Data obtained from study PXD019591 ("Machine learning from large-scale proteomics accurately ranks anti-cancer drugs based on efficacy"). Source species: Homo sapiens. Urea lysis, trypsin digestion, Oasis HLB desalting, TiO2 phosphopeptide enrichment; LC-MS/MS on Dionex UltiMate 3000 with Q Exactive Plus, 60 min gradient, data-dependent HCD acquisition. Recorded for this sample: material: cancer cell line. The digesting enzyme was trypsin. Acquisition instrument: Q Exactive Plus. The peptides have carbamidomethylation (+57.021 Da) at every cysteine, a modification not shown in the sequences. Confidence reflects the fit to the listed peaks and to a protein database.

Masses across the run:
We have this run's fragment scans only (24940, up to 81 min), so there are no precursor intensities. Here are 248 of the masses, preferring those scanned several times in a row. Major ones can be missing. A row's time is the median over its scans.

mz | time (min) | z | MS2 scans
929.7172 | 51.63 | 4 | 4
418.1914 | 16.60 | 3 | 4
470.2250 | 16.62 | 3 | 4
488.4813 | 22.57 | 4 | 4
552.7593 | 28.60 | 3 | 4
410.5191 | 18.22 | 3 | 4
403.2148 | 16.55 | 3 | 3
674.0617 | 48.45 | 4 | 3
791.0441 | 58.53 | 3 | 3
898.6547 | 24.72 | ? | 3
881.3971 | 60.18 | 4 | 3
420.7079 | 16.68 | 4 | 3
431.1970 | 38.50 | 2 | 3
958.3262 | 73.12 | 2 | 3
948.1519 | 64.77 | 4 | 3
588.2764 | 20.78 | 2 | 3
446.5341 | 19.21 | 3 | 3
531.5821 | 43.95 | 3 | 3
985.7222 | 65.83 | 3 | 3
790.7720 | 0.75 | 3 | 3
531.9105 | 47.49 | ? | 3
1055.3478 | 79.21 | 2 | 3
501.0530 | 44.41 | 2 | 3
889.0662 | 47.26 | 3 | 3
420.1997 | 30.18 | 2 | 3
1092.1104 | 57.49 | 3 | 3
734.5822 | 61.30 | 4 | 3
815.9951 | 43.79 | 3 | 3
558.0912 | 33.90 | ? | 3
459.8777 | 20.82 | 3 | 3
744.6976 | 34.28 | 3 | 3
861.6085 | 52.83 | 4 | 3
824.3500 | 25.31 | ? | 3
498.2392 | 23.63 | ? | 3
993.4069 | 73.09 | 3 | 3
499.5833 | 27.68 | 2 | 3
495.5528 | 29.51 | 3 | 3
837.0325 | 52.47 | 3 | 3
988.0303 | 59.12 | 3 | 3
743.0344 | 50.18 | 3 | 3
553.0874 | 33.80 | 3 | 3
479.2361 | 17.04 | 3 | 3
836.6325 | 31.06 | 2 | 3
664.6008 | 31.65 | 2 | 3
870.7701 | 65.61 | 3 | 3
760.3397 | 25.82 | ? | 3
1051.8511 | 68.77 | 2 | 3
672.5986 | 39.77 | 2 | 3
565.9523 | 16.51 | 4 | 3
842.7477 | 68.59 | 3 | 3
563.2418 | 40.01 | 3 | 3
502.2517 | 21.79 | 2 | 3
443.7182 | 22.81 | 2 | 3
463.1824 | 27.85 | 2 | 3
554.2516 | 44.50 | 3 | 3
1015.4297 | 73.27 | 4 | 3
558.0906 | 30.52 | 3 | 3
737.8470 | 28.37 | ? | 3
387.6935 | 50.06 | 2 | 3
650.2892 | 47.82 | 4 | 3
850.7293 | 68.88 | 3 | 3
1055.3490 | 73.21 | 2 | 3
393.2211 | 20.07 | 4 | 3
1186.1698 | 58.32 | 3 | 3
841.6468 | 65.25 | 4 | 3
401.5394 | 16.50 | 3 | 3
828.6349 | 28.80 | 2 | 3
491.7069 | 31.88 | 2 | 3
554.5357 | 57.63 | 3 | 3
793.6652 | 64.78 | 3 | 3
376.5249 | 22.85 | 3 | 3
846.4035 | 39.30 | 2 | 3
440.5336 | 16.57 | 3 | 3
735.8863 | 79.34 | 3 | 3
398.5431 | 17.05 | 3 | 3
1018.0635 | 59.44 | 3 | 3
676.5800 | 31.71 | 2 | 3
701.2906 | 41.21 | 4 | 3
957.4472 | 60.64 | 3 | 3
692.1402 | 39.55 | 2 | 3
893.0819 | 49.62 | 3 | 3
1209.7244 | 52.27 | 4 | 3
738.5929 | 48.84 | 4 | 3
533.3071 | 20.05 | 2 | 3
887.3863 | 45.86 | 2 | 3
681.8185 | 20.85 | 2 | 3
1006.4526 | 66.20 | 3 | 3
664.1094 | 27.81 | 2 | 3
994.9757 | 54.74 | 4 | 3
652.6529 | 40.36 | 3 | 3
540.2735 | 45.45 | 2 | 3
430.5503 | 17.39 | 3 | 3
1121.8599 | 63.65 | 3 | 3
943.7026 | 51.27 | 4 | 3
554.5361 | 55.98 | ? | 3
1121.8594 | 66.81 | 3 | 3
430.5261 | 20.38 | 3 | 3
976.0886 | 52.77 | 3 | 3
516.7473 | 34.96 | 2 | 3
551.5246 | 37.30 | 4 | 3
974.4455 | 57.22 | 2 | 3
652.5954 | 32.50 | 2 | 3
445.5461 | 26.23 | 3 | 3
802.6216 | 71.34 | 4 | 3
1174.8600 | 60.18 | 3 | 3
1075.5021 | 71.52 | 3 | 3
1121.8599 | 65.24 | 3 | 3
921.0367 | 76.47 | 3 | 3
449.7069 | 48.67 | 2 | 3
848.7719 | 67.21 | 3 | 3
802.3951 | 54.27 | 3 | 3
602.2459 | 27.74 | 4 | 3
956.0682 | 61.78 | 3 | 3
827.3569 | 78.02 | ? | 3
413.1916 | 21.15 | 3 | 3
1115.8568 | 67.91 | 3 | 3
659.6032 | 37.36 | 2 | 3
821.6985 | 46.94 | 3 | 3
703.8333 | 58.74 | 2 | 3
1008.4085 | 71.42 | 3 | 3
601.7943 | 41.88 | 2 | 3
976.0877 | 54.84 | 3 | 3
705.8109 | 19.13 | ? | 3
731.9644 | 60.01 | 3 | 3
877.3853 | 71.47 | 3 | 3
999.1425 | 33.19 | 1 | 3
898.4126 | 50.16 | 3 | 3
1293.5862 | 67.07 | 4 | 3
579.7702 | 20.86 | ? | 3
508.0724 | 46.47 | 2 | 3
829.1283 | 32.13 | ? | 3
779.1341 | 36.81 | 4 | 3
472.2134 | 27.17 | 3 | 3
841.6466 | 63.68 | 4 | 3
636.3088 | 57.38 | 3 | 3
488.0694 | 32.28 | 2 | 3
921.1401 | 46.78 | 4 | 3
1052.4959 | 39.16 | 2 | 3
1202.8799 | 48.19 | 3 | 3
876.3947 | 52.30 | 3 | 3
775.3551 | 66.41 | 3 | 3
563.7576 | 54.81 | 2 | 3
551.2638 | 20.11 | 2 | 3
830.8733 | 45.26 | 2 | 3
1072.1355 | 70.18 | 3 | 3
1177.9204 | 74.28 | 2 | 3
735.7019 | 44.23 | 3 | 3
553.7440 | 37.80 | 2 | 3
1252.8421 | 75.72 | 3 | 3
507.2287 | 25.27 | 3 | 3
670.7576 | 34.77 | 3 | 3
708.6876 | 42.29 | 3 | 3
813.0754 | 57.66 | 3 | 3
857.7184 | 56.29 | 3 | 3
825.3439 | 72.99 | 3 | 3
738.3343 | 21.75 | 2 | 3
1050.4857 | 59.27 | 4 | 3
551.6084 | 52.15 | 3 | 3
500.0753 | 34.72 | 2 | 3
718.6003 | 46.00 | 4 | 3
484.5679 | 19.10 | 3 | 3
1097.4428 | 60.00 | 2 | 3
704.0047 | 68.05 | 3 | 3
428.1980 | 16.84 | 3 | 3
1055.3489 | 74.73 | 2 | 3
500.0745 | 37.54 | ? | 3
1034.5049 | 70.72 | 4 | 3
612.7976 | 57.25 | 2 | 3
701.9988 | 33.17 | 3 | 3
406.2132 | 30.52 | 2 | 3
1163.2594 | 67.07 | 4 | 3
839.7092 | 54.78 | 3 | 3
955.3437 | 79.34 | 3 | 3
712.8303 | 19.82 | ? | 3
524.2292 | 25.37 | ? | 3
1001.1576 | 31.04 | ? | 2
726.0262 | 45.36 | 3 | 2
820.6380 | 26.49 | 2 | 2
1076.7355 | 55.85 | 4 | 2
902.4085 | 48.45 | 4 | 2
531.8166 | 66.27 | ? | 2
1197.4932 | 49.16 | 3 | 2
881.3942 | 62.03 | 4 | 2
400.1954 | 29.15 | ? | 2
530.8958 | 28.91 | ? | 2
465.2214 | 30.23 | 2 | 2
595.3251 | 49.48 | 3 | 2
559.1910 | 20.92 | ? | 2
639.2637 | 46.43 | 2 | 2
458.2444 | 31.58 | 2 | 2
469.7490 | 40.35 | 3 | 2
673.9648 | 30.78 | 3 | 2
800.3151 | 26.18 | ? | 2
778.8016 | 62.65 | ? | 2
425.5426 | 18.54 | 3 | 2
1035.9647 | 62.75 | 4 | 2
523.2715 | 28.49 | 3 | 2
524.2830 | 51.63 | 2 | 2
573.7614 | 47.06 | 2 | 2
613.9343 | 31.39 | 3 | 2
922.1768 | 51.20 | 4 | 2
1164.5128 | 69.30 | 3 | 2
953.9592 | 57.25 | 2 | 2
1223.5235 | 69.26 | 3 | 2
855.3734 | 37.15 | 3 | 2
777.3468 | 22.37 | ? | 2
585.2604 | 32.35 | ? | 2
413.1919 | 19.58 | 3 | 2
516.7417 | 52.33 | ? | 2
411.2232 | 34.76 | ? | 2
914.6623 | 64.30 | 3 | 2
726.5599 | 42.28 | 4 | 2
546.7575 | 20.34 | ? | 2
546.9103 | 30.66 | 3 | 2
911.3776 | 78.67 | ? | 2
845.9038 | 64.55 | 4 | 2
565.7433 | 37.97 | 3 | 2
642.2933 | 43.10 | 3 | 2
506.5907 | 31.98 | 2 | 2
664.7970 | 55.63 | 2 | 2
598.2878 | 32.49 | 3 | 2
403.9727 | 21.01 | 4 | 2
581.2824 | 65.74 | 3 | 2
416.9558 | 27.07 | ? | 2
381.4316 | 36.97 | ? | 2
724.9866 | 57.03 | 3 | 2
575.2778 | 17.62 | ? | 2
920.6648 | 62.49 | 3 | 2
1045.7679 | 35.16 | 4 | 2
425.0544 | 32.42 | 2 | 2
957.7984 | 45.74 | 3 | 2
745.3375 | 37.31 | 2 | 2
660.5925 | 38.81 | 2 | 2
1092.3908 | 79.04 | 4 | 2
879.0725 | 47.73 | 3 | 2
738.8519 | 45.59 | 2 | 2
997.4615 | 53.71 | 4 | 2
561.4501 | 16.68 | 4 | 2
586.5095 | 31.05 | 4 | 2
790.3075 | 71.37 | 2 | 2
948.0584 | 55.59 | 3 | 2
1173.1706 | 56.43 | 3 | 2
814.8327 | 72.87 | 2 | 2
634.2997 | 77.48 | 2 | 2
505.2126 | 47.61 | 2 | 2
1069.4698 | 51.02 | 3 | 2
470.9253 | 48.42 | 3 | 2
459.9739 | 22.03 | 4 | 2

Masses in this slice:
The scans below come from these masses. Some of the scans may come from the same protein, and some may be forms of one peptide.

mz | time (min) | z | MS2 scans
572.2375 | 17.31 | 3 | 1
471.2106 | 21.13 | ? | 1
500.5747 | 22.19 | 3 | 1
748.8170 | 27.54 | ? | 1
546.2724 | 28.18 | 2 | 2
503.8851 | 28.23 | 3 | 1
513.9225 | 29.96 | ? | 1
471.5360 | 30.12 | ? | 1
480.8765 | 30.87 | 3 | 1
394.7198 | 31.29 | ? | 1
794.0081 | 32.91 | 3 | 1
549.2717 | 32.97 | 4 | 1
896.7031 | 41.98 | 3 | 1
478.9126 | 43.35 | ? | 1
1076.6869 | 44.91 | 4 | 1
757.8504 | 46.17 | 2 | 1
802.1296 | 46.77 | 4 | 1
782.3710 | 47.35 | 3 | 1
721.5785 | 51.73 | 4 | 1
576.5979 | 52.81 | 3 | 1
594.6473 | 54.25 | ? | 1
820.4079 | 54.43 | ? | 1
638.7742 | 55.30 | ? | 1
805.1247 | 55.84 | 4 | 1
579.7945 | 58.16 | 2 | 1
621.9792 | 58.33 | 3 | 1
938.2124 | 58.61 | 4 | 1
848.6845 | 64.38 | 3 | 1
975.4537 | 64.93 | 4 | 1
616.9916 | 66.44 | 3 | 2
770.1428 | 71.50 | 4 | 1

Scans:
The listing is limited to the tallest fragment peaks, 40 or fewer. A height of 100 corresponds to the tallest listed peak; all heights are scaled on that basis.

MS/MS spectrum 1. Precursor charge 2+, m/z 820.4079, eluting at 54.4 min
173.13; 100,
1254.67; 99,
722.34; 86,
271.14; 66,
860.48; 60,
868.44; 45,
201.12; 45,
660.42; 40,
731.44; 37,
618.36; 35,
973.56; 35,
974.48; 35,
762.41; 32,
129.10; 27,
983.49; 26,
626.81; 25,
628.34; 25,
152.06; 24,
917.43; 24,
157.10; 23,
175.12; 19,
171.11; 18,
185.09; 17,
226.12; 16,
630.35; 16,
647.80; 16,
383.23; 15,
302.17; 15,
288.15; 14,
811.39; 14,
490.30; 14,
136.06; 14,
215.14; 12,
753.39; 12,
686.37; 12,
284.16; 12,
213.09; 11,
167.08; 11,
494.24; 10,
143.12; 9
Top hit: GLSS[Phospho]QNLEIQTTLR
How sure: medium, 80%
Could also be: GLS[Phospho]SQNLEIQTTLR - very low, 20%
Interpreted peaks (best match): 175.12 is y1 +R; 490.30 is y4 +TTL; 618.36 is y5 +Q; 731.44 is y6 +I; 860.48 is y7 +E; 973.56 is y8 +L; 171.11 is b2 +GL; 686.37 is y12-H3PO4++; 143.12 is a2; 811.39 is precursor-H2O++

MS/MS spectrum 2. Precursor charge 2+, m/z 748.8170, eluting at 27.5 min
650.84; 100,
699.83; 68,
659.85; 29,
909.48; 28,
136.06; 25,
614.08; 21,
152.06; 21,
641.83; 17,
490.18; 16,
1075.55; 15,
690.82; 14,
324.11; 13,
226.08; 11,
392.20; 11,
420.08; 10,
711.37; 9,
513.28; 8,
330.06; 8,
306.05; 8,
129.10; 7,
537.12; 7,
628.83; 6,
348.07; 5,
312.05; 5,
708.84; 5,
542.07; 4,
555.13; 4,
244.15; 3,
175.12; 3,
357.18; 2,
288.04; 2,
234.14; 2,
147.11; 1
Top hit: RS[Phospho]PS[Phospho]PTPTPGPSR
How sure: fairly high, 90%
Interpreted peaks: 175.12 is y1 +R; 513.28 is y5; 711.37 is y7 +PT; 909.48 is y9 +PT; 324.11 is b2 +RS[Phospho]; 1075.55 is y11-H3PO4; 490.18 is b4-H3PO4; 699.83 is precursor-H3PO4++

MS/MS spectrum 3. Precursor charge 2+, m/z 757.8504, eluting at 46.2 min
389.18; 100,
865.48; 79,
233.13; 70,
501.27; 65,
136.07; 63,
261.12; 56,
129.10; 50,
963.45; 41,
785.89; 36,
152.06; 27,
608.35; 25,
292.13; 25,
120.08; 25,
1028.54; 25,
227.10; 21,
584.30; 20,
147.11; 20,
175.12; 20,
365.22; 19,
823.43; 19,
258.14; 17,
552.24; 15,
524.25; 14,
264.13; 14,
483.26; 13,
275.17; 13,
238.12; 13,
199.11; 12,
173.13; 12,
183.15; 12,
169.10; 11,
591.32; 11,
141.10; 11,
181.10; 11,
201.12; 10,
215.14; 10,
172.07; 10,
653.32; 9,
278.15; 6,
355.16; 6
Top hit: PYQYPALT[Phospho]PEQK
How sure: high, 99%
Interpreted peaks: 147.11 is y1 +K; 275.17 is y2 +Q; 501.27 is y4 +PE; 963.45 is y8; 261.12 is b2 +PY; 389.18 is b3 +Q; 552.24 is b4 +Y; 129.10 is y1-H2O; 258.14 is y2-NH3; 483.26 is y4-H2O; 584.30 is y5-H3PO4; 865.48 is y8-H3PO4; 1028.54 is y9-H3PO4; 233.13 is a2; 141.10 is internal-PA-CO; 169.10 is internal-PA; 199.11 is internal-PE-CO; 227.10 is internal-PE; 264.13 is internal-YQ-CO; 292.13 is internal-YQ; 355.16 is internal-PEQ

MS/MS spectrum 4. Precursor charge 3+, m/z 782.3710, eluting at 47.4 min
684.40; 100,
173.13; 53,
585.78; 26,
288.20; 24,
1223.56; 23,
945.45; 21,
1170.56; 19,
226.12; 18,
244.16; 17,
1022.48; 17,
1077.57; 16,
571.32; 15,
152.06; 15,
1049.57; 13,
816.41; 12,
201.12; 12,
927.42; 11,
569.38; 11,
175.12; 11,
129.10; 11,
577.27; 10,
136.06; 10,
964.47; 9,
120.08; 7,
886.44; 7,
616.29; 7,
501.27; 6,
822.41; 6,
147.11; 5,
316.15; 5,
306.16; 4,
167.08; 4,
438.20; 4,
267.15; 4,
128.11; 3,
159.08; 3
Top hit: ASAS[Phospho]PDRIPSLPQETVDQEPK
How sure: medium, 70%
Could also be: AS[Phospho]ASPDRIPSLPQETVDQEPK - very low, 10%; ASASPDRIPS[Phospho]LPQETVDQEPK - very low, 10%
Interpreted peaks (best match): 147.11 is y1 +K; 244.16 is y2 +P; 501.27 is y4 +QE; 616.29 is y5 +D; 816.41 is y7 +TV; 945.45 is y8 +E; 1170.56 is y10 +PQ; 585.78 is y10++; 129.10 is y1-H2O; 577.27 is y10-NH3++; 1077.57 is b11-H3PO4; 316.15 is internal-TVD

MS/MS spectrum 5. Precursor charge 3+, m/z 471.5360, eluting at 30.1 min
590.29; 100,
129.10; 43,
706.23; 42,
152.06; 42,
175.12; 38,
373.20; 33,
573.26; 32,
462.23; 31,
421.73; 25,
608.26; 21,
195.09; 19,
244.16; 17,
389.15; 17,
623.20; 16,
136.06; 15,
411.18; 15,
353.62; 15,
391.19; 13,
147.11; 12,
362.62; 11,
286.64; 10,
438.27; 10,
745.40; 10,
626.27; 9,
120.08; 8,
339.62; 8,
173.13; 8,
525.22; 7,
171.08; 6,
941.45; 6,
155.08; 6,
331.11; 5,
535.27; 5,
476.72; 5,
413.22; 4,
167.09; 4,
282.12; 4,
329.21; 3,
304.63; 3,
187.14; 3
Top hit: HGS[Phospho]FNTVQASER
How sure: high, 98%
Interpreted peaks: 175.12 is y1 +R; 391.19 is y3 +SE; 462.23 is y4 +A; 590.29 is y5 +Q; 195.09 is b2 +HG; 623.20 is b5 +S[Phospho]FN; 362.62 is b6++ +T; 573.26 is y5-NH3; 286.64 is y5-H2O++; 411.18 is b4-H3PO4; 525.22 is b5-H3PO4; 626.27 is b6-H3PO4; 706.23 is b6-H2O; 353.62 is b6-H2O++; 120.08 is F immonium

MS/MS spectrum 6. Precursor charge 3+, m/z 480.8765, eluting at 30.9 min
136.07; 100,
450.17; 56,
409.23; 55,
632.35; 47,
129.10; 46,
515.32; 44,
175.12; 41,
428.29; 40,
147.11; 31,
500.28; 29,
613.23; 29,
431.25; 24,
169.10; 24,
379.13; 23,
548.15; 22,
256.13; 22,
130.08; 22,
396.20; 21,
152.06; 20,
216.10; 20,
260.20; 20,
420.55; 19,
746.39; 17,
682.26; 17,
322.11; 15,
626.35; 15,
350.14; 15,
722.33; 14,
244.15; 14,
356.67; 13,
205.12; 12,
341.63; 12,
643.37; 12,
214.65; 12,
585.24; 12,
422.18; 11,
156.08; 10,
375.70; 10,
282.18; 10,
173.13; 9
Top hit: S[Phospho]DHGAYSQSPAIK
How sure: high, 99%
Interpreted peaks: 147.11 is y1 +K; 260.20 is y2 +I; 428.29 is y4 +PA; 214.65 is y4++; 515.32 is y5 +S; 643.37 is y6 +Q; 548.15 is b5; 129.10 is y1-H2O; 130.08 is y1-NH3; 626.35 is y6-NH3; 322.11 is b3-H3PO4; 379.13 is b4-H3PO4; 450.17 is b5-H3PO4; 613.23 is b6-H3PO4; 169.10 is internal-PA; 216.10 is internal-SQ; 256.13 is internal-SPA; 282.18 is internal-PAI; 136.07 is Y immonium

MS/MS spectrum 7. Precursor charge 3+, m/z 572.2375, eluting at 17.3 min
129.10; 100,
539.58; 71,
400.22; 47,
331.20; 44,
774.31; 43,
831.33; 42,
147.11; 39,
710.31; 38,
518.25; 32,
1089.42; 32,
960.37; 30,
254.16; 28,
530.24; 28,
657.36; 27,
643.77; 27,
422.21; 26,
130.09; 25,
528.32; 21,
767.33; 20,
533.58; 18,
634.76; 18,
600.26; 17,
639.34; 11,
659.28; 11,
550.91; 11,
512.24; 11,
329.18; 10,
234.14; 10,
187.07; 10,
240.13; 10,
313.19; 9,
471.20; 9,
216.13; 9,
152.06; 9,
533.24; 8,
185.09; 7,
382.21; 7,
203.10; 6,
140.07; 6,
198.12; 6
Top hit: RPM[Oxidation]EEDGEEKS[Phospho]PSK
How sure: high, 99%
Interpreted peaks: 147.11 is y1 +K; 234.14 is y2 +S; 331.20 is y3 +P; 471.20 is y8++; 254.16 is b2 +RP; 530.24 is b4 +M[Oxidation]E; 659.28 is b5 +E; 774.31 is b6 +D; 831.33 is b7 +G; 960.37 is b8 +E; 1089.42 is b9 +E; 129.10 is y1-H2O; 130.09 is y1-NH3; 216.13 is y2-H2O; 313.19 is y3-H2O; 400.22 is y4-H3PO4; 528.32 is y5-H3PO4; 657.36 is y6-H3PO4; 329.18 is y6-H3PO4++; 422.21 is y8-H3PO4++; 710.31 is b6-CH4SO; 767.33 is b7-CH4SO; 643.77 is b11-H3PO4++; 539.58 is precursor-H3PO4+++; 550.91 is precursor-CH4SO+++; 185.09 is internal-PS; 187.07 is internal-GE

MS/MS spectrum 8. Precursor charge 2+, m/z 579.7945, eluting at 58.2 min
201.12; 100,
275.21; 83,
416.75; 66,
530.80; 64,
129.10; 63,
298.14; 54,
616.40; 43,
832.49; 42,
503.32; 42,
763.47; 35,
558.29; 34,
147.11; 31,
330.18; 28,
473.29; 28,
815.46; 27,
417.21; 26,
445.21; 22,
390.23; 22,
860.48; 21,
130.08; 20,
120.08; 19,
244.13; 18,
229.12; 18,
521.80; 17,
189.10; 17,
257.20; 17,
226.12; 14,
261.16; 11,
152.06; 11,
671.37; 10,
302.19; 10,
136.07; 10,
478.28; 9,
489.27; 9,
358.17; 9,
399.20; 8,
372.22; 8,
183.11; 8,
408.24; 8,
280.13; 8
Top hit: DLS[Phospho]FLLDKK
How sure: high, 99%
Interpreted peaks: 147.11 is y1 +K; 275.21 is y2 +K; 390.23 is y3 +D; 503.32 is y4 +L; 616.40 is y5 +L; 763.47 is y6 +F; 229.12 is b2 +DL; 129.10 is y1-H2O; 130.08 is y1-NH3; 257.20 is y2-H2O; 372.22 is y3-H2O; 832.49 is y7-H3PO4; 416.75 is y7-H3PO4++; 473.29 is y8-H3PO4++; 298.14 is b3-H3PO4; 445.21 is b4-H3PO4; 558.29 is b5-H3PO4; 671.37 is b6-H3PO4; 201.12 is a2; 530.80 is precursor-H3PO4++; 244.13 is internal-DK; 261.16 is internal-FL; 489.27 is internal-FLLD; 120.08 is F immonium

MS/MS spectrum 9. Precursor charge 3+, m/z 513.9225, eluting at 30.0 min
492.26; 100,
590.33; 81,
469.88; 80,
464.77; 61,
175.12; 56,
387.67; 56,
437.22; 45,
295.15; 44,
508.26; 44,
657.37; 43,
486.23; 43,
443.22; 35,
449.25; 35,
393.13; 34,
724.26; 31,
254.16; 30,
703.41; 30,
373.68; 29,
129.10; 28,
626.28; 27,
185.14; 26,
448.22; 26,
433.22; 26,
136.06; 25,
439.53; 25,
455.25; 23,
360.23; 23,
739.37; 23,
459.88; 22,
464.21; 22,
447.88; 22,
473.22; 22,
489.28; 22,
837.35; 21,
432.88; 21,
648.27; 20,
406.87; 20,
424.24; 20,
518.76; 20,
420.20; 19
Top hit: RPS[Phospho]SSEIITEGKR
How sure: low, 40%
Could also be: RPSSS[Phospho]EIITEGKR - very low, 30%; RPSS[Phospho]SEIITEGKR - very low, 30%
Interpreted peaks (best match): 175.12 is y1 +R; 360.23 is y3 +GK; 489.28 is y4 +E; 590.33 is y5 +T; 703.41 is y6 +I; 254.16 is b2 +RP; 724.26 is b6; 837.35 is b7 +I; 626.28 is b6-H3PO4; 739.37 is b7-H3PO4

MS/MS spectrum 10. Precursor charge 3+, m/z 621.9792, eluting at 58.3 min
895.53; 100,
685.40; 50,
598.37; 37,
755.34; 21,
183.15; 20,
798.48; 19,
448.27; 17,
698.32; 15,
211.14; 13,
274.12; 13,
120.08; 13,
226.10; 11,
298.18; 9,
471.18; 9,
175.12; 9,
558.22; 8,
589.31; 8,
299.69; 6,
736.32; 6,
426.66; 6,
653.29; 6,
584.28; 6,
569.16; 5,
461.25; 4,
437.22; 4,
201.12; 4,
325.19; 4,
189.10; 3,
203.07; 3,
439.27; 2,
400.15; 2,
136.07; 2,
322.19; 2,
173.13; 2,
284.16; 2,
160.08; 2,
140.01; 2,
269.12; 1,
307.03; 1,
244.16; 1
Top hit: SDS[Phospho]QASLTVPLSPQVVR
How sure: fairly high, 85%
Could also be: S[Phospho]DSQASLTVPLSPQVVR - very low, 10%
Interpreted peaks (best match): 175.12 is y1 +R; 598.37 is y5; 299.69 is y5++; 685.40 is y6 +S; 798.48 is y7 +L; 895.53 is y8 +P; 448.27 is y8++; 203.07 is b2 +SD; 569.16 is b5 +S[Phospho]QA; 439.27 is y8-H2O++; 400.15 is b4-H3PO4; 558.22 is b6-H3PO4; 173.13 is internal-SL-CO; 183.15 is internal-PL-CO; 201.12 is internal-SL; 211.14 is internal-PL; 298.18 is internal-TVP; 325.19 is internal-PQV

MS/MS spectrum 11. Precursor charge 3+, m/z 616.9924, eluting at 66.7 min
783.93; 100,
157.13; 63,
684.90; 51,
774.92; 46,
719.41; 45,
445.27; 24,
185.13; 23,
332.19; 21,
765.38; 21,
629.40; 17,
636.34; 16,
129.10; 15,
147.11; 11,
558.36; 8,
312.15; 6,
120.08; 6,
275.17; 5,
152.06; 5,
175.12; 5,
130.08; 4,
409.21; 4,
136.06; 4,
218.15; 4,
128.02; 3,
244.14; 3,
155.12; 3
Top hit: ALES[Phospho]PERPFLAILGGAK
How sure: high, 99%
Interpreted peaks: 147.11 is y1 +K; 218.15 is y2 +A; 275.17 is y3 +G; 332.19 is y4 +G; 445.27 is y5 +L; 558.36 is y6 +I; 629.40 is y7 +A; 684.90 is y13++; 185.13 is b2 +AL; 129.10 is y1-H2O; 130.08 is y1-NH3; 719.41 is y14-H3PO4++; 783.93 is y15-H3PO4++; 765.38 is b7-H3PO4; 157.13 is a2; 120.08 is F immonium

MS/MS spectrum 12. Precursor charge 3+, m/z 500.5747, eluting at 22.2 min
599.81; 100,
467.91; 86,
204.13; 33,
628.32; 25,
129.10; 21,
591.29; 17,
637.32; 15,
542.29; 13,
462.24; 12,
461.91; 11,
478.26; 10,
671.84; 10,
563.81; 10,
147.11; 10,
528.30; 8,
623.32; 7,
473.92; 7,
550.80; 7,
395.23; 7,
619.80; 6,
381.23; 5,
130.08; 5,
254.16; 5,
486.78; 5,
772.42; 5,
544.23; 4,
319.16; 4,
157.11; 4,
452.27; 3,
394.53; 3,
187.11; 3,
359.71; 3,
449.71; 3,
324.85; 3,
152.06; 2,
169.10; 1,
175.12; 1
Top hit: RPRPPNAPS[Phospho]QDGK
How sure: high, 99%
Interpreted peaks: 147.11 is y1 +K; 204.13 is y2 +G; 319.16 is y3 +D; 254.16 is b2 +RP; 359.71 is b6++; 395.23 is b7++ +A; 129.10 is y1-H2O; 130.08 is y1-NH3; 187.11 is y2-NH3; 623.32 is y12-H3PO4++; 772.42 is b7-NH3; 478.26 is b9-H3PO4++; 542.29 is b10-H3PO4++; 599.81 is b11-H3PO4++; 628.32 is b12-H3PO4++; 467.91 is precursor-H3PO4+++; 169.10 is internal-AP

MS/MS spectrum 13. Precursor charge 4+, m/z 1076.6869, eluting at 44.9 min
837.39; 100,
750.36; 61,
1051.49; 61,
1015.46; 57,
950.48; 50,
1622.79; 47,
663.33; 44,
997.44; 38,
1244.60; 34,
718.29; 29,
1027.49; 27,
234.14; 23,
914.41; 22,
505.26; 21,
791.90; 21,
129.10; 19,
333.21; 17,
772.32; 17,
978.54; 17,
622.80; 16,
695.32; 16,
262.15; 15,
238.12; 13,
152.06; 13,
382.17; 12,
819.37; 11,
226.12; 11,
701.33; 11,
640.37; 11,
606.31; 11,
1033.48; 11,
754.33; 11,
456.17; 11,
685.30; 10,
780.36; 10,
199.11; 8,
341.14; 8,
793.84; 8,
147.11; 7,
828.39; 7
Top hit: unknown

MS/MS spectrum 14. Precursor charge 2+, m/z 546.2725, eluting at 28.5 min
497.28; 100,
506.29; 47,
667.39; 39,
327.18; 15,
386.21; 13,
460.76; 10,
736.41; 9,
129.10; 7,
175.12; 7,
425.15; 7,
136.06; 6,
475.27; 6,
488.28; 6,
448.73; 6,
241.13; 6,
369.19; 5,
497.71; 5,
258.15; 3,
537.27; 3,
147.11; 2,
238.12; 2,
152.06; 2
Top hit: TRS[Phospho]PALPGGR
How sure: fairly high, 90%
Interpreted peaks: 175.12 is y1 +R; 386.21 is y4 +PGG; 667.39 is y7 +PAL; 425.15 is b3 +TRS[Phospho]; 369.19 is y4-NH3; 736.41 is y8-H3PO4; 241.13 is b2-NH3; 327.18 is b3-H3PO4; 497.28 is precursor-H3PO4++; 537.27 is precursor-H2O++

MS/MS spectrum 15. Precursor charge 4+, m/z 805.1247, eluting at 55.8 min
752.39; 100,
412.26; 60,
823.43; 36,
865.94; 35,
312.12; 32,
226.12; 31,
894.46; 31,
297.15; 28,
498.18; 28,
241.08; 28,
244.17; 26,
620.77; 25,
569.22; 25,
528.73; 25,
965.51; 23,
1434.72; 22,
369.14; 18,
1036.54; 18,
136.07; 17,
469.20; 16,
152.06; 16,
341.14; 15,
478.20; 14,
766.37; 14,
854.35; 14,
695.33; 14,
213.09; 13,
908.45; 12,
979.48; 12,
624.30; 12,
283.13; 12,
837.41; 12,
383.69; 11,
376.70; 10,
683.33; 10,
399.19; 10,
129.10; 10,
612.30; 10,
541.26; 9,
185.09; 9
Top hit: [Acetyl]-S[Phospho]EAGEATTTTTTTLPQAPTEAAAAAPQDPAPK
How sure: fairly high, 90%
Interpreted peaks: 244.17 is y2 +PK; 412.26 is y4 +PA; 752.39 is y7 +PQD; 376.70 is y7++; 823.43 is y8 +A; 894.46 is y9 +A; 965.51 is y10 +A; 1036.54 is y11 +A; 1434.72 is y15; 865.94 is y18++ +PQA; 129.10 is y1-H2O; 241.08 is b2-H3PO4; 312.12 is b3-H3PO4; 369.14 is b4-H3PO4; 498.18 is b5-H3PO4; 569.22 is b6-H3PO4; 185.09 is internal-DP-CO; 213.09 is internal-DP; 226.12 is internal-PQ; 297.15 is internal-PQA; 341.14 is internal-PQD; 399.19 is internal-APTE; 541.26 is internal-PTEAAA; 624.30 is internal-PQAPTE

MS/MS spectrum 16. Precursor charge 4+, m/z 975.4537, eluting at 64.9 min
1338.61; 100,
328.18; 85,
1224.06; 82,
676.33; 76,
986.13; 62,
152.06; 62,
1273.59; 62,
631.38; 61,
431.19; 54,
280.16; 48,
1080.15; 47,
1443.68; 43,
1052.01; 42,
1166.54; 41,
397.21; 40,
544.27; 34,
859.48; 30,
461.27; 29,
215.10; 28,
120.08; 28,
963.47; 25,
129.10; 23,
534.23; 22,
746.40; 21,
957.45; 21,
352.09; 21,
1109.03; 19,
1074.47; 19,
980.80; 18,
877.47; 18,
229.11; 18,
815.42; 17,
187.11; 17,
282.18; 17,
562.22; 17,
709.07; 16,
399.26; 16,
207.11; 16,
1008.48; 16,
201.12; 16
Top hit: VDLVSFPSS[Phospho]PIMVDNDSSGTSDKDHSEILDGISNIK
How sure: low, 60%
Could also be: VDLVSFPS[Phospho]SPIMVDNDSSGTSDKDHSEILDGISNIK - very low, 20%; VDLVS[Phospho]FPSSPIMVDNDSSGTSDKDHSEILDGISNIK - very low, 15%
Interpreted peaks (best match): 461.27 is y4; 631.38 is y6 +GI; 746.40 is y7 +D; 859.48 is y8 +L; 1008.48 is y19++; 1052.01 is y20++ +S; 1166.54 is y22++ +ND; 1224.06 is y23++ +D; 1273.59 is y24++ +V; 1080.15 is y30+++; 215.10 is b2 +VD; 328.18 is b3 +L; 129.10 is y1-H2O; 187.11 is a2; 201.12 is internal-IS; 352.09 is internal-PSS[Phospho]; 562.22 is internal-PSS[Phospho]PI; 120.08 is F immonium

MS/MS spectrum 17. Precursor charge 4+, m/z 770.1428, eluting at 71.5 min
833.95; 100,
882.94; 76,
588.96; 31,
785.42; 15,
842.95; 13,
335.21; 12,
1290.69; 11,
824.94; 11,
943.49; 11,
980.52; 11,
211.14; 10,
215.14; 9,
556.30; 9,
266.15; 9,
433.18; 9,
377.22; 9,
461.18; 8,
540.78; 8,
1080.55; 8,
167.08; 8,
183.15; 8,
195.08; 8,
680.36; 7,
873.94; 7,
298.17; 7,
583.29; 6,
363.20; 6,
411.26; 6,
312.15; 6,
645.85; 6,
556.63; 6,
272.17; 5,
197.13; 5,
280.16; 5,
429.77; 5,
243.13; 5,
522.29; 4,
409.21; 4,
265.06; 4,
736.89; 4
Top hit: ELS[Phospho]PLISLPSPVPPLS[Phospho]PIHSNQQTLPR
How sure: low, 45%
Could also be: ELSPLISLPS[Phospho]PVPPLS[Phospho]PIHSNQQTLPR - very low, 35%; ELSPLIS[Phospho]LPSPVPPLS[Phospho]PIHSNQQTLPR - very low, 10%
Interpreted peaks (best match): 272.17 is y2 +PR; 943.49 is y8; 1080.55 is y9 +H; 540.78 is y9++; 1290.69 is y11 +PI; 645.85 is y11++; 882.94 is y15++; 588.96 is y15+++; 243.13 is b2 +EL; 363.20 is y6-NH3++; 680.36 is y12-H3PO4++; 736.89 is y13-H3PO4++; 785.42 is y14-H3PO4++; 833.95 is y15-H3PO4++; 873.94 is y15-H2O++; 312.15 is b3-H3PO4; 409.21 is b4-H3PO4; 522.29 is b5-H3PO4; 215.14 is a2; 183.15 is internal-PL-CO; 197.13 is internal-PV; 211.14 is internal-PL; 265.06 is internal-S[Phospho]P; 280.16 is internal-SLP-H2O; 298.17 is internal-SLP; 411.26 is internal-PLIS

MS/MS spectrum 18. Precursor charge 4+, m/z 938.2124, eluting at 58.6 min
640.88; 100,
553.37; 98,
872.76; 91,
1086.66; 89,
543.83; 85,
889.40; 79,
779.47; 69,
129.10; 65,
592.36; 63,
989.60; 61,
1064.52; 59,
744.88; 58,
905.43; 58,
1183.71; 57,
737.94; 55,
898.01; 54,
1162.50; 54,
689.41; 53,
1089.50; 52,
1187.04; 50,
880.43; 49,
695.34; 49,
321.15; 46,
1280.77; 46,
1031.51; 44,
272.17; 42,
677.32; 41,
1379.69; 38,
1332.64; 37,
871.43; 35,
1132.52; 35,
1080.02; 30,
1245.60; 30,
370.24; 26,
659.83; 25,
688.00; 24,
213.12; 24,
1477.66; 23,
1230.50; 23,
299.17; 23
Top hit: KPSKYPLCSADAAVSTT[Phospho]PPGS[Phospho]PPPPPPLPEPPVLK
How sure: medium, 65%
Could also be: KPSKYPLCSADAAVS[Phospho]TTPPGS[Phospho]PPPPPPLPEPPVLK - very low, 15%; KPSKYPLCSADAAVST[Phospho]TPPGS[Phospho]PPPPPPLPEPPVLK - very low, 10%
Interpreted peaks (best match): 553.37 is y5; 779.47 is y7 +PE; 989.60 is y9 +PL; 1086.66 is y10 +P; 543.83 is y10++; 1183.71 is y11 +P; 592.36 is y11++; 1280.77 is y12 +P; 640.88 is y12++; 689.41 is y13++ +P; 737.94 is y14++ +P; 659.83 is b12++; 695.34 is b13++ +A; 744.88 is b14++ +V; 129.10 is y1-H2O; 898.01 is y18-H3PO4++; 880.43 is b17-H3PO4++; 1089.50 is b21-H3PO4++; 1477.66 is b28-NH3++

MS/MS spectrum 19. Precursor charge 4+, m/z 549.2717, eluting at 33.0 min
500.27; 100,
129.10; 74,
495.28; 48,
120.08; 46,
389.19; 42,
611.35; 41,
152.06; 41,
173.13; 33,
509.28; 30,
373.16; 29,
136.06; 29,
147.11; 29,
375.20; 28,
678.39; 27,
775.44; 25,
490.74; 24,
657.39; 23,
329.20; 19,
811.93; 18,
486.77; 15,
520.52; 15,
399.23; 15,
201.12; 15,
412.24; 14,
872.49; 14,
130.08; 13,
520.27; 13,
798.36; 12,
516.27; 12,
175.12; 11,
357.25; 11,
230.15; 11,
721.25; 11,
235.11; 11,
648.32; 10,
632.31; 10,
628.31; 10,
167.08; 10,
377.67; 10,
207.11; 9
Top hit: KTKPPRPDS[Phospho]PATT[Phospho]PNISVK
How sure: medium, 65%
Could also be: KTKPPRPDS[Phospho]PAT[Phospho]TPNISVK - very low, 25%
Interpreted peaks (best match): 147.11 is y1 +K; 657.39 is y6; 329.20 is y6++; 230.15 is b2 +KT; 628.31 is b11++; 129.10 is y1-H2O; 130.08 is y1-NH3; 495.28 is b9-H3PO4++

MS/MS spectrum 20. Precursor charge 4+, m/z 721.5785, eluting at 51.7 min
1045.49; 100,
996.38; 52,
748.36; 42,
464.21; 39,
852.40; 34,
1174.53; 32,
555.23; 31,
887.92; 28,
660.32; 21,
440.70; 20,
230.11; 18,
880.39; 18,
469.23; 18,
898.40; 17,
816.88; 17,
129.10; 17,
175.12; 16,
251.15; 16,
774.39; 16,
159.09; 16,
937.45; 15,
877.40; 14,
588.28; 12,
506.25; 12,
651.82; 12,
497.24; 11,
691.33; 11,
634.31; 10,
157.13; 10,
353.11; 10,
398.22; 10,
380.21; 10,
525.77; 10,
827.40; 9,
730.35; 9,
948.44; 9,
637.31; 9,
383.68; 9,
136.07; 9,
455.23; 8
Top hit: HLFS[Phospho]STENLAAGSWKEPAEGGGLSSDR
How sure: low, 40%
Could also be: HLFSS[Phospho]TENLAAGSWKEPAEGGGLSSDR - very low, 35%; HLFSST[Phospho]ENLAAGSWKEPAEGGGLSSDR - very low, 20%
Interpreted peaks (best match): 175.12 is y1 +R; 464.21 is y4 +SSD; 634.31 is y6 +GL; 691.33 is y7 +G; 748.36 is y8 +G; 877.40 is y9 +E; 948.44 is y10 +A; 1045.49 is y11 +P; 1174.53 is y12 +E; 651.82 is y13++ +K; 816.88 is y16++ +GSW; 852.40 is y17++ +A; 887.92 is y18++ +A; 251.15 is b2 +HL; 398.22 is b3 +F; 996.38 is b8; 555.23 is b9++ +L; 730.35 is y8-H2O; 380.21 is b3-H2O; 898.40 is b8-H3PO4; 506.25 is b9-H3PO4++; 159.09 is W immonium

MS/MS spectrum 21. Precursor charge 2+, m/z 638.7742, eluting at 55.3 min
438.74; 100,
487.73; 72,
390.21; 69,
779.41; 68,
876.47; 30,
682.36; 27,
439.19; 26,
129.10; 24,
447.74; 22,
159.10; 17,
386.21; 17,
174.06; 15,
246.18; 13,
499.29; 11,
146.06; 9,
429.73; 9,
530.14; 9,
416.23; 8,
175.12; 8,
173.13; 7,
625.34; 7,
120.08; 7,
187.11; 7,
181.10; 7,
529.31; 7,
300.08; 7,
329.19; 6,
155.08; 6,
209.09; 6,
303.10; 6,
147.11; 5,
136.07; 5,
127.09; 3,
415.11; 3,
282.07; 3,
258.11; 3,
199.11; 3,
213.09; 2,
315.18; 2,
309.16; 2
Top hit: [Acetyl]-MEPPGGS[Phospho]LGPGR
How sure: high, 99%
Interpreted peaks: 175.12 is y1 +R; 329.19 is y3 +PG; 386.21 is y4 +G; 499.29 is y5 +L; 487.73 is y10++; 174.06 is b1 +[Acetyl]-M; 303.10 is b2 +E; 625.34 is y7-H3PO4; 682.36 is y8-H3PO4; 779.41 is y9-H3PO4; 390.21 is y9-H3PO4++; 876.47 is y10-H3PO4; 438.74 is y10-H3PO4++; 146.06 is a1; 127.09 is internal-PG-CO; 155.08 is internal-PG; 309.16 is internal-PPGG

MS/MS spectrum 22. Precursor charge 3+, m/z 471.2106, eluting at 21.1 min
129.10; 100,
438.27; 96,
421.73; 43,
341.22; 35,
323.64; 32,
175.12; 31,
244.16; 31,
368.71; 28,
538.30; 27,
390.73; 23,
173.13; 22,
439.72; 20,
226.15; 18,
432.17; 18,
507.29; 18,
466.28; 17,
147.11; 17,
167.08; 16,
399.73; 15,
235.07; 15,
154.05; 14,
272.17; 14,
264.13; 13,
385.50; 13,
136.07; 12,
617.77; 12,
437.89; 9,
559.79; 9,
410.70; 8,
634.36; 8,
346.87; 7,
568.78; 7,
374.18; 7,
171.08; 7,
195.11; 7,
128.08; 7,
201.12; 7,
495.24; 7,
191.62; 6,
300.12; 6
Top hit: LSM[Oxidation]EDSKS[Phospho]PPPK
How sure: fairly high, 85%
Could also be: LSM[Oxidation]EDS[Phospho]KSPPPK - very low, 15%
Interpreted peaks (best match): 147.11 is y1 +K; 244.16 is y2 +P; 341.22 is y3 +P; 438.27 is y4 +P; 410.70 is y7++ +SKS[Phospho]; 201.12 is b2 +LS; 129.10 is y1-H2O; 226.15 is y2-H2O; 507.29 is y5-H3PO4; 173.13 is a2

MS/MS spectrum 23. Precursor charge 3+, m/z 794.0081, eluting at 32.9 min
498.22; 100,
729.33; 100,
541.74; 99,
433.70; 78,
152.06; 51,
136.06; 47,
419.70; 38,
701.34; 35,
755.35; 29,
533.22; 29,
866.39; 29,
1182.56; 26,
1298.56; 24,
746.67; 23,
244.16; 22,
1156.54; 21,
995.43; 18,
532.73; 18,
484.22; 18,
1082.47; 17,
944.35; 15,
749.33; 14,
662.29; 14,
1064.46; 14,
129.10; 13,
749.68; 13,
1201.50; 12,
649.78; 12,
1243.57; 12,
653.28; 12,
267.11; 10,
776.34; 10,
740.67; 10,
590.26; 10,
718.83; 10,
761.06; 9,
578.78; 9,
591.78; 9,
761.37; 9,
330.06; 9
Top hit: DRTCPVHESPSGIDTSETS[Phospho]PK
How sure: low, 55%
Could also be: DRTCPVHESPSGIDTS[Phospho]ETSPK - very low, 20%; DRTCPVHESPSGIDTSET[Phospho]SPK - very low, 10%; DRTCPVHESPSGIDT[Phospho]SETSPK - very low, 10%
Interpreted peaks (best match): 244.16 is y2 +PK; 944.35 is y8; 1201.50 is y11 +SGI; 1298.56 is y12 +P; 649.78 is y12++; 533.22 is b4; 267.11 is b4++; 729.33 is b6 +PV; 866.39 is b7 +H; 433.70 is b7++; 995.43 is b8 +E; 498.22 is b8++; 1082.47 is b9 +S; 541.74 is b9++; 590.26 is b10++ +P; 662.29 is b12++ +SG; 718.83 is b13++ +I; 776.34 is b14++ +D; 129.10 is y1-H2O; 1064.46 is b9-H2O; 532.73 is b9-H2O++; 653.28 is b12-H2O++; 701.34 is a6

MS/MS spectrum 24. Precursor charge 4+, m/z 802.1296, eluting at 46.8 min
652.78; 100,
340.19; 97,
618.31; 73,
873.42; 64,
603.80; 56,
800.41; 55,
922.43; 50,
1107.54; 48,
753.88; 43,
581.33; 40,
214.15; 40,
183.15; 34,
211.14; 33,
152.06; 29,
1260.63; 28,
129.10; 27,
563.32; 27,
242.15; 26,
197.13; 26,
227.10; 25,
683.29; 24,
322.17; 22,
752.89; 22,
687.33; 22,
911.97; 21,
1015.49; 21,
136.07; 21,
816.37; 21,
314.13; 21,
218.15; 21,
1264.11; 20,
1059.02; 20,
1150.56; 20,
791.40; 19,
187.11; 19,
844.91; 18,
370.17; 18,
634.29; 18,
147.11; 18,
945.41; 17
Top hit: QLPLEPESPSGQVGPRPAPPQEES[Phospho]PSSEAK
How sure: fairly high, 90%
Interpreted peaks: 147.11 is y1 +K; 218.15 is y2 +A; 618.31 is y6; 683.29 is y12++; 242.15 is b2 +QL; 581.33 is b5 +PLE; 129.10 is y1-H2O; 687.33 is y7-H3PO4; 816.37 is y8-H3PO4; 945.41 is y9-H3PO4; 634.29 is y12-H3PO4++; 844.91 is y16-H3PO4++; 873.42 is y17-H3PO4++; 1015.49 is y20-H3PO4++; 1059.02 is y21-H3PO4++; 1107.54 is y22-H3PO4++; 1264.11 is y25-H3PO4++; 322.17 is b3-NH3; 563.32 is b5-H2O; 911.97 is b18-H2O++; 214.15 is a2; 183.15 is internal-LP-CO; 211.14 is internal-LP; 227.10 is internal-EP; 314.13 is internal-PES; 340.19 is internal-PLE; 370.17 is internal-PSGQ

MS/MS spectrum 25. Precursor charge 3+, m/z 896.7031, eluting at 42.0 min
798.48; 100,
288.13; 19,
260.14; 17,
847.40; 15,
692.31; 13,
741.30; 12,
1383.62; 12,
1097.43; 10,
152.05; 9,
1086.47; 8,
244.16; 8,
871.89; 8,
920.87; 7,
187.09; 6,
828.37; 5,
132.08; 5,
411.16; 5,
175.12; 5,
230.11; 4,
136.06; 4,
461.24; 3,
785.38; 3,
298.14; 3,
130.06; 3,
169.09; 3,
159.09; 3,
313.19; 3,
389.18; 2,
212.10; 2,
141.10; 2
Top hit: unassigned

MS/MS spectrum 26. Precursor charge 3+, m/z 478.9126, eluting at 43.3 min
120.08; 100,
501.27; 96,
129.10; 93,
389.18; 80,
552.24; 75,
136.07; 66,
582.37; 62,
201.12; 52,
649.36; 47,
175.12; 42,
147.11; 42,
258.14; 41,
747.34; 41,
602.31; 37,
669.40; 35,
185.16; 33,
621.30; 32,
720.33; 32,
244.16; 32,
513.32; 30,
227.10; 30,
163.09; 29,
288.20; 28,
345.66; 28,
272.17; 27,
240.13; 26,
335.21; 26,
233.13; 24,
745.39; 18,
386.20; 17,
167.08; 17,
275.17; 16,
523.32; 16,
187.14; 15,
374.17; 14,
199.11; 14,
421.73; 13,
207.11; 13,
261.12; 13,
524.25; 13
Compared with scan 3, the neutral mass is about 79.97 Da lighter. Shared peaks include scan 3's b2, b3, b4, y1, y2 and y4.
Top hit: PYQYPALTPEQK
How sure: high, 99%
Interpreted peaks: 147.11 is y1 +K; 275.17 is y2 +Q; 501.27 is y4 +PE; 602.31 is y5 +T; 261.12 is b2 +PY; 389.18 is b3 +Q; 552.24 is b4 +Y; 720.33 is b6 +PA; 129.10 is y1-H2O; 258.14 is y2-NH3; 386.20 is y3-H2O; 233.13 is a2; 524.25 is a4; 136.07 is Y immonium

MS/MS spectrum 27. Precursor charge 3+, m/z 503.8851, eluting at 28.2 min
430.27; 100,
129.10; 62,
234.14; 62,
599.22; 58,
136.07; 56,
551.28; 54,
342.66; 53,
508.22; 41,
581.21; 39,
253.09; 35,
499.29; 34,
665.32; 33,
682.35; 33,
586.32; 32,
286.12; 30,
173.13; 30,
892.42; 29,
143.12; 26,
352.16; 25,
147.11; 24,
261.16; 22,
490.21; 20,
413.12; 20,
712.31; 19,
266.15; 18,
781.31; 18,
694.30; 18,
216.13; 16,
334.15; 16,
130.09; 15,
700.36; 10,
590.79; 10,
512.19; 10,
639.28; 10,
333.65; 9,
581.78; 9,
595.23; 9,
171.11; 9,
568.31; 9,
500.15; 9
Top hit: VDHCSLNSS[Phospho]PVSK
How sure: fairly high, 95%
Interpreted peaks: 147.11 is y1 +K; 234.14 is y2 +S; 430.27 is y4 +PV; 352.16 is b3 +VDH; 512.19 is b4 +C; 599.22 is b5 +S; 712.31 is b6 +L; 129.10 is y1-H2O; 130.09 is y1-NH3; 216.13 is y2-H2O; 499.29 is y5-H3PO4; 586.32 is y6-H3PO4; 700.36 is y7-H3PO4; 781.31 is y7-NH3; 334.15 is b3-H2O; 581.21 is b5-H2O; 694.30 is b6-H2O; 253.09 is internal-DH; 413.12 is internal-DHC; 500.15 is internal-DHCS

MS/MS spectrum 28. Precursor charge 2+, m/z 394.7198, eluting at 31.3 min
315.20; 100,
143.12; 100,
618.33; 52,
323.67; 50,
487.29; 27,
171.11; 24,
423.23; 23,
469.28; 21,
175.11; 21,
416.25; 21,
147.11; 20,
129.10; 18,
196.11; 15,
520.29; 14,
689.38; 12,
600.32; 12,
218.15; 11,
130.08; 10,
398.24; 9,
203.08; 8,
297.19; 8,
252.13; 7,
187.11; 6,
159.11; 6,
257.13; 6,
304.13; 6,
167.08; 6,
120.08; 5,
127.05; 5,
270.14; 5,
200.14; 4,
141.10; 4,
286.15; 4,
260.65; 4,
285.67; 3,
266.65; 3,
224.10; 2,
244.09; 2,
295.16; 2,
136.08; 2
Top hit: GLMATPAK
How sure: high, 99%
Interpreted peaks: 147.11 is y1 +K; 218.15 is y2 +A; 315.20 is y3 +P; 416.25 is y4 +T; 487.29 is y5 +A; 618.33 is y6 +M; 171.11 is b2 +GL; 129.10 is y1-H2O; 130.08 is y1-NH3; 200.14 is y2-H2O; 297.19 is y3-H2O; 398.24 is y4-H2O; 469.28 is y5-H2O; 600.32 is y6-H2O; 143.12 is a2; 203.08 is internal-MA; 252.13 is internal-ATP-H2O; 270.14 is internal-ATP; 304.13 is internal-MAT

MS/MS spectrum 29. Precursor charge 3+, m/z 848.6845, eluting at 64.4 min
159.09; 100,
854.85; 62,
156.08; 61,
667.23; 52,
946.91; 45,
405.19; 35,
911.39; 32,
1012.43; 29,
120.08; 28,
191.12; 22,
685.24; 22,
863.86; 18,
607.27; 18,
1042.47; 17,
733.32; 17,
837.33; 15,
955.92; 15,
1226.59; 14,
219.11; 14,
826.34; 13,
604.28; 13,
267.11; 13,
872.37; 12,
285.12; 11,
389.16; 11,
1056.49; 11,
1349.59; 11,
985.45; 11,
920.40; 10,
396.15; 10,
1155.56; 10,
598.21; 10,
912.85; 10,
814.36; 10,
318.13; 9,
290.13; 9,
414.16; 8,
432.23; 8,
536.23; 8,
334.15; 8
Top hit: AFWMAIGGDRDEIEGLSS[Phospho]DEEH
How sure: medium, 70%
Could also be: AFWMAIGGDRDEIEGLS[Phospho]SDEEH - very low, 30%
Interpreted peaks (best match): 156.08 is y1 +H; 285.12 is y2 +E; 414.16 is y3 +E; 912.85 is y16++; 219.11 is b2 +AF; 405.19 is b3 +W; 536.23 is b4 +M; 607.27 is b5 +A; 1349.59 is b12; 267.11 is y2-H2O; 396.15 is y3-H2O; 598.21 is y5-H3PO4; 685.24 is y6-H3PO4; 863.86 is y16-H3PO4++; 920.40 is y17-H3PO4++; 955.92 is y18-H3PO4++; 191.12 is a2; 290.13 is internal-WM-CO; 318.13 is internal-WM; 334.15 is internal-FW; 389.16 is internal-WMA; 120.08 is F immonium; 159.09 is W immonium

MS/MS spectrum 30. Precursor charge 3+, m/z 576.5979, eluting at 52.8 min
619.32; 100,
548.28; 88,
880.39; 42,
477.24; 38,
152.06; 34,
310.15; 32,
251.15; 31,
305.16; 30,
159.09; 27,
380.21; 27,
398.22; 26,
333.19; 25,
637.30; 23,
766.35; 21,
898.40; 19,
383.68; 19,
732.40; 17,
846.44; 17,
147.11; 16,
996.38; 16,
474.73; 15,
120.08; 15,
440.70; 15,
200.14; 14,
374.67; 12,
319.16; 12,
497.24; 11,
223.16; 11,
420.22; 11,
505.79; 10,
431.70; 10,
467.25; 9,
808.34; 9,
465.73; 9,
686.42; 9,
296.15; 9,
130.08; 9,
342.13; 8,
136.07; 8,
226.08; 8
Top hit: HLFS[Phospho]STENLAAGSWK
How sure: low, 40%
Could also be: HLFSS[Phospho]TENLAAGSWK - very low, 35%; HLFSST[Phospho]ENLAAGSWK - very low, 20%
Interpreted peaks (best match): 147.11 is y1 +K; 333.19 is y2 +W; 420.22 is y3 +S; 477.24 is y4 +G; 548.28 is y5 +A; 619.32 is y6 +A; 732.40 is y7 +L; 846.44 is y8 +N; 251.15 is b2 +HL; 398.22 is b3 +F; 996.38 is b8; 130.08 is y1-NH3; 380.21 is b3-H2O; 898.40 is b8-H3PO4; 223.16 is a2; 120.08 is F immonium; 159.09 is W immonium

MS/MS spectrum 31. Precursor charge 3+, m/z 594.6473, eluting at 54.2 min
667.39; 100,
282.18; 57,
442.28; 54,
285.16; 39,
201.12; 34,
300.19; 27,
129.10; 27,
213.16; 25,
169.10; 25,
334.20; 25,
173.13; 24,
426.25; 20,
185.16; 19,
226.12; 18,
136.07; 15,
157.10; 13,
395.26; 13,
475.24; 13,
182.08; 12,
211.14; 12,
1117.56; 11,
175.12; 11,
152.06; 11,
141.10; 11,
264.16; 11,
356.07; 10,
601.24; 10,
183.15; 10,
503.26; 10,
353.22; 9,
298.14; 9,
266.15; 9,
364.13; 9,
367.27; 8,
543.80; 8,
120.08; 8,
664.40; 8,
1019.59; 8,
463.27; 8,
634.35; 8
Top hit: GVQVPVS[Phospho]PGTIPQPVAR
How sure: medium, 80%
Could also be: GVQVPVSPGT[Phospho]IPQPVAR - very low, 10%
Interpreted peaks (best match): 175.12 is y1 +R; 442.28 is y4 +PVA; 667.39 is y6 +PQ; 334.20 is y6++; 157.10 is b2 +GV; 285.16 is b3 +Q; 129.10 is a2; 364.13 is internal-PVS[Phospho]

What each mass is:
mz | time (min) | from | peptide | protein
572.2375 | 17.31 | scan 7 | RPM[Oxidation]EEDGEEKS[Phospho]PSK | ILF3
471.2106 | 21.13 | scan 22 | LSM[Oxidation]EDSKS[Phospho]PPPK (site uncertain) | RPRD1B
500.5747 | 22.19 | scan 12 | RPRPPNAPS[Phospho]QDGK | YBX3
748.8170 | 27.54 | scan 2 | RS[Phospho]PS[Phospho]PTPTPGPSR | CENPA
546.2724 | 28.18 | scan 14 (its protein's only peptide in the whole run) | TRS[Phospho]PALPGGR | MEFV (rests on one peptide)
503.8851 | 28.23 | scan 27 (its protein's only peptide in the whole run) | VDHCSLNSS[Phospho]PVSK | CELF1 (rests on one peptide)
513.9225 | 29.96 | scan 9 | RPS[Phospho]SSEIITEGKR (site uncertain) | SENP7
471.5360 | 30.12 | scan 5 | HGS[Phospho]FNTVQASER | E2F7
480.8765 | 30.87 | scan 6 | S[Phospho]DHGAYSQSPAIK | DCAF1
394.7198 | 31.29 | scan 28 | GLMATPAK | MPO (or a close relative)
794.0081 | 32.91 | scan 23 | DRTCPVHESPSGIDTSETS[Phospho]PK (site uncertain) | GON4L
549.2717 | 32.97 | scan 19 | KTKPPRPDS[Phospho]PATT[Phospho]PNISVK (site uncertain) | ELF1
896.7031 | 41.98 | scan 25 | unknown | -
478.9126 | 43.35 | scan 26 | PYQYPALTPEQK | ALDOA
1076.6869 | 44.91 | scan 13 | unknown | -
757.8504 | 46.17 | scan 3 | PYQYPALT[Phospho]PEQK | ALDOA
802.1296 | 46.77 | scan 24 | QLPLEPESPSGQVGPRPAPPQEES[Phospho]PSSEAK | MAP7D1
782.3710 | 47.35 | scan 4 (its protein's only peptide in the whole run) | ASAS[Phospho]PDRIPSLPQETVDQEPK (site uncertain) | ASXL1 (rests on one peptide)
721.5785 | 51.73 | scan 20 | HLFS[Phospho]STENLAAGSWKEPAEGGGLSSDR (site uncertain) | RAB11FIP1
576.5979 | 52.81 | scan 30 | HLFS[Phospho]STENLAAGSWK (site uncertain) | RAB11FIP1
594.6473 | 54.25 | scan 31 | GVQVPVS[Phospho]PGTIPQPVAR (site uncertain) | JADE1
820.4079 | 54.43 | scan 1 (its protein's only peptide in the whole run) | GLSS[Phospho]QNLEIQTTLR (site uncertain) | FIRRM (rests on one peptide)
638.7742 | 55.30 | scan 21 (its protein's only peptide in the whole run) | [Acetyl]-MEPPGGS[Phospho]LGPGR | DIAPH1 (rests on one peptide)
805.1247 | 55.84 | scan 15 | [Acetyl]-S[Phospho]EAGEATTTTTTTLPQAPTEAAAAAPQDPAPK | YBX3
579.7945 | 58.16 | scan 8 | DLS[Phospho]FLLDKK | PHF2
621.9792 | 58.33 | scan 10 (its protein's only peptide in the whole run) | SDS[Phospho]QASLTVPLSPQVVR (site uncertain) | SMCR8 (rests on one peptide)
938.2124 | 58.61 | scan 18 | KPSKYPLCSADAAVSTT[Phospho]PPGS[Phospho]PPPPPPLPEPPVLK (site uncertain) | DIDO1
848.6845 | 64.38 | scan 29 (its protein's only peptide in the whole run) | AFWMAIGGDRDEIEGLSS[Phospho]DEEH (site uncertain) | AAGAB (rests on one peptide)
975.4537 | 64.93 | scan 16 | VDLVSFPSS[Phospho]PIMVDNDSSGTSDKDHSEILDGISNIK (site uncertain) | TGS1
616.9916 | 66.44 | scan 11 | ALES[Phospho]PERPFLAILGGAK | PGK1
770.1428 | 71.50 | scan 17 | ELS[Phospho]PLISLPSPVPPLS[Phospho]PIHSNQQTLPR (site uncertain) | AFF1

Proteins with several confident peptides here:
- Scans 12 and 15: 2 peptides of Y-box-binding protein 3 (YBX3, P16989). These scans cover residues 2-33 and 338-350 of its 372 residues.
- Scans 20 and 30: 2 peptides of Rab11 family-interacting protein 1 (RAB11FIP1, Q6WKZ4). These scans cover residues 353-379 of its 1283 residues.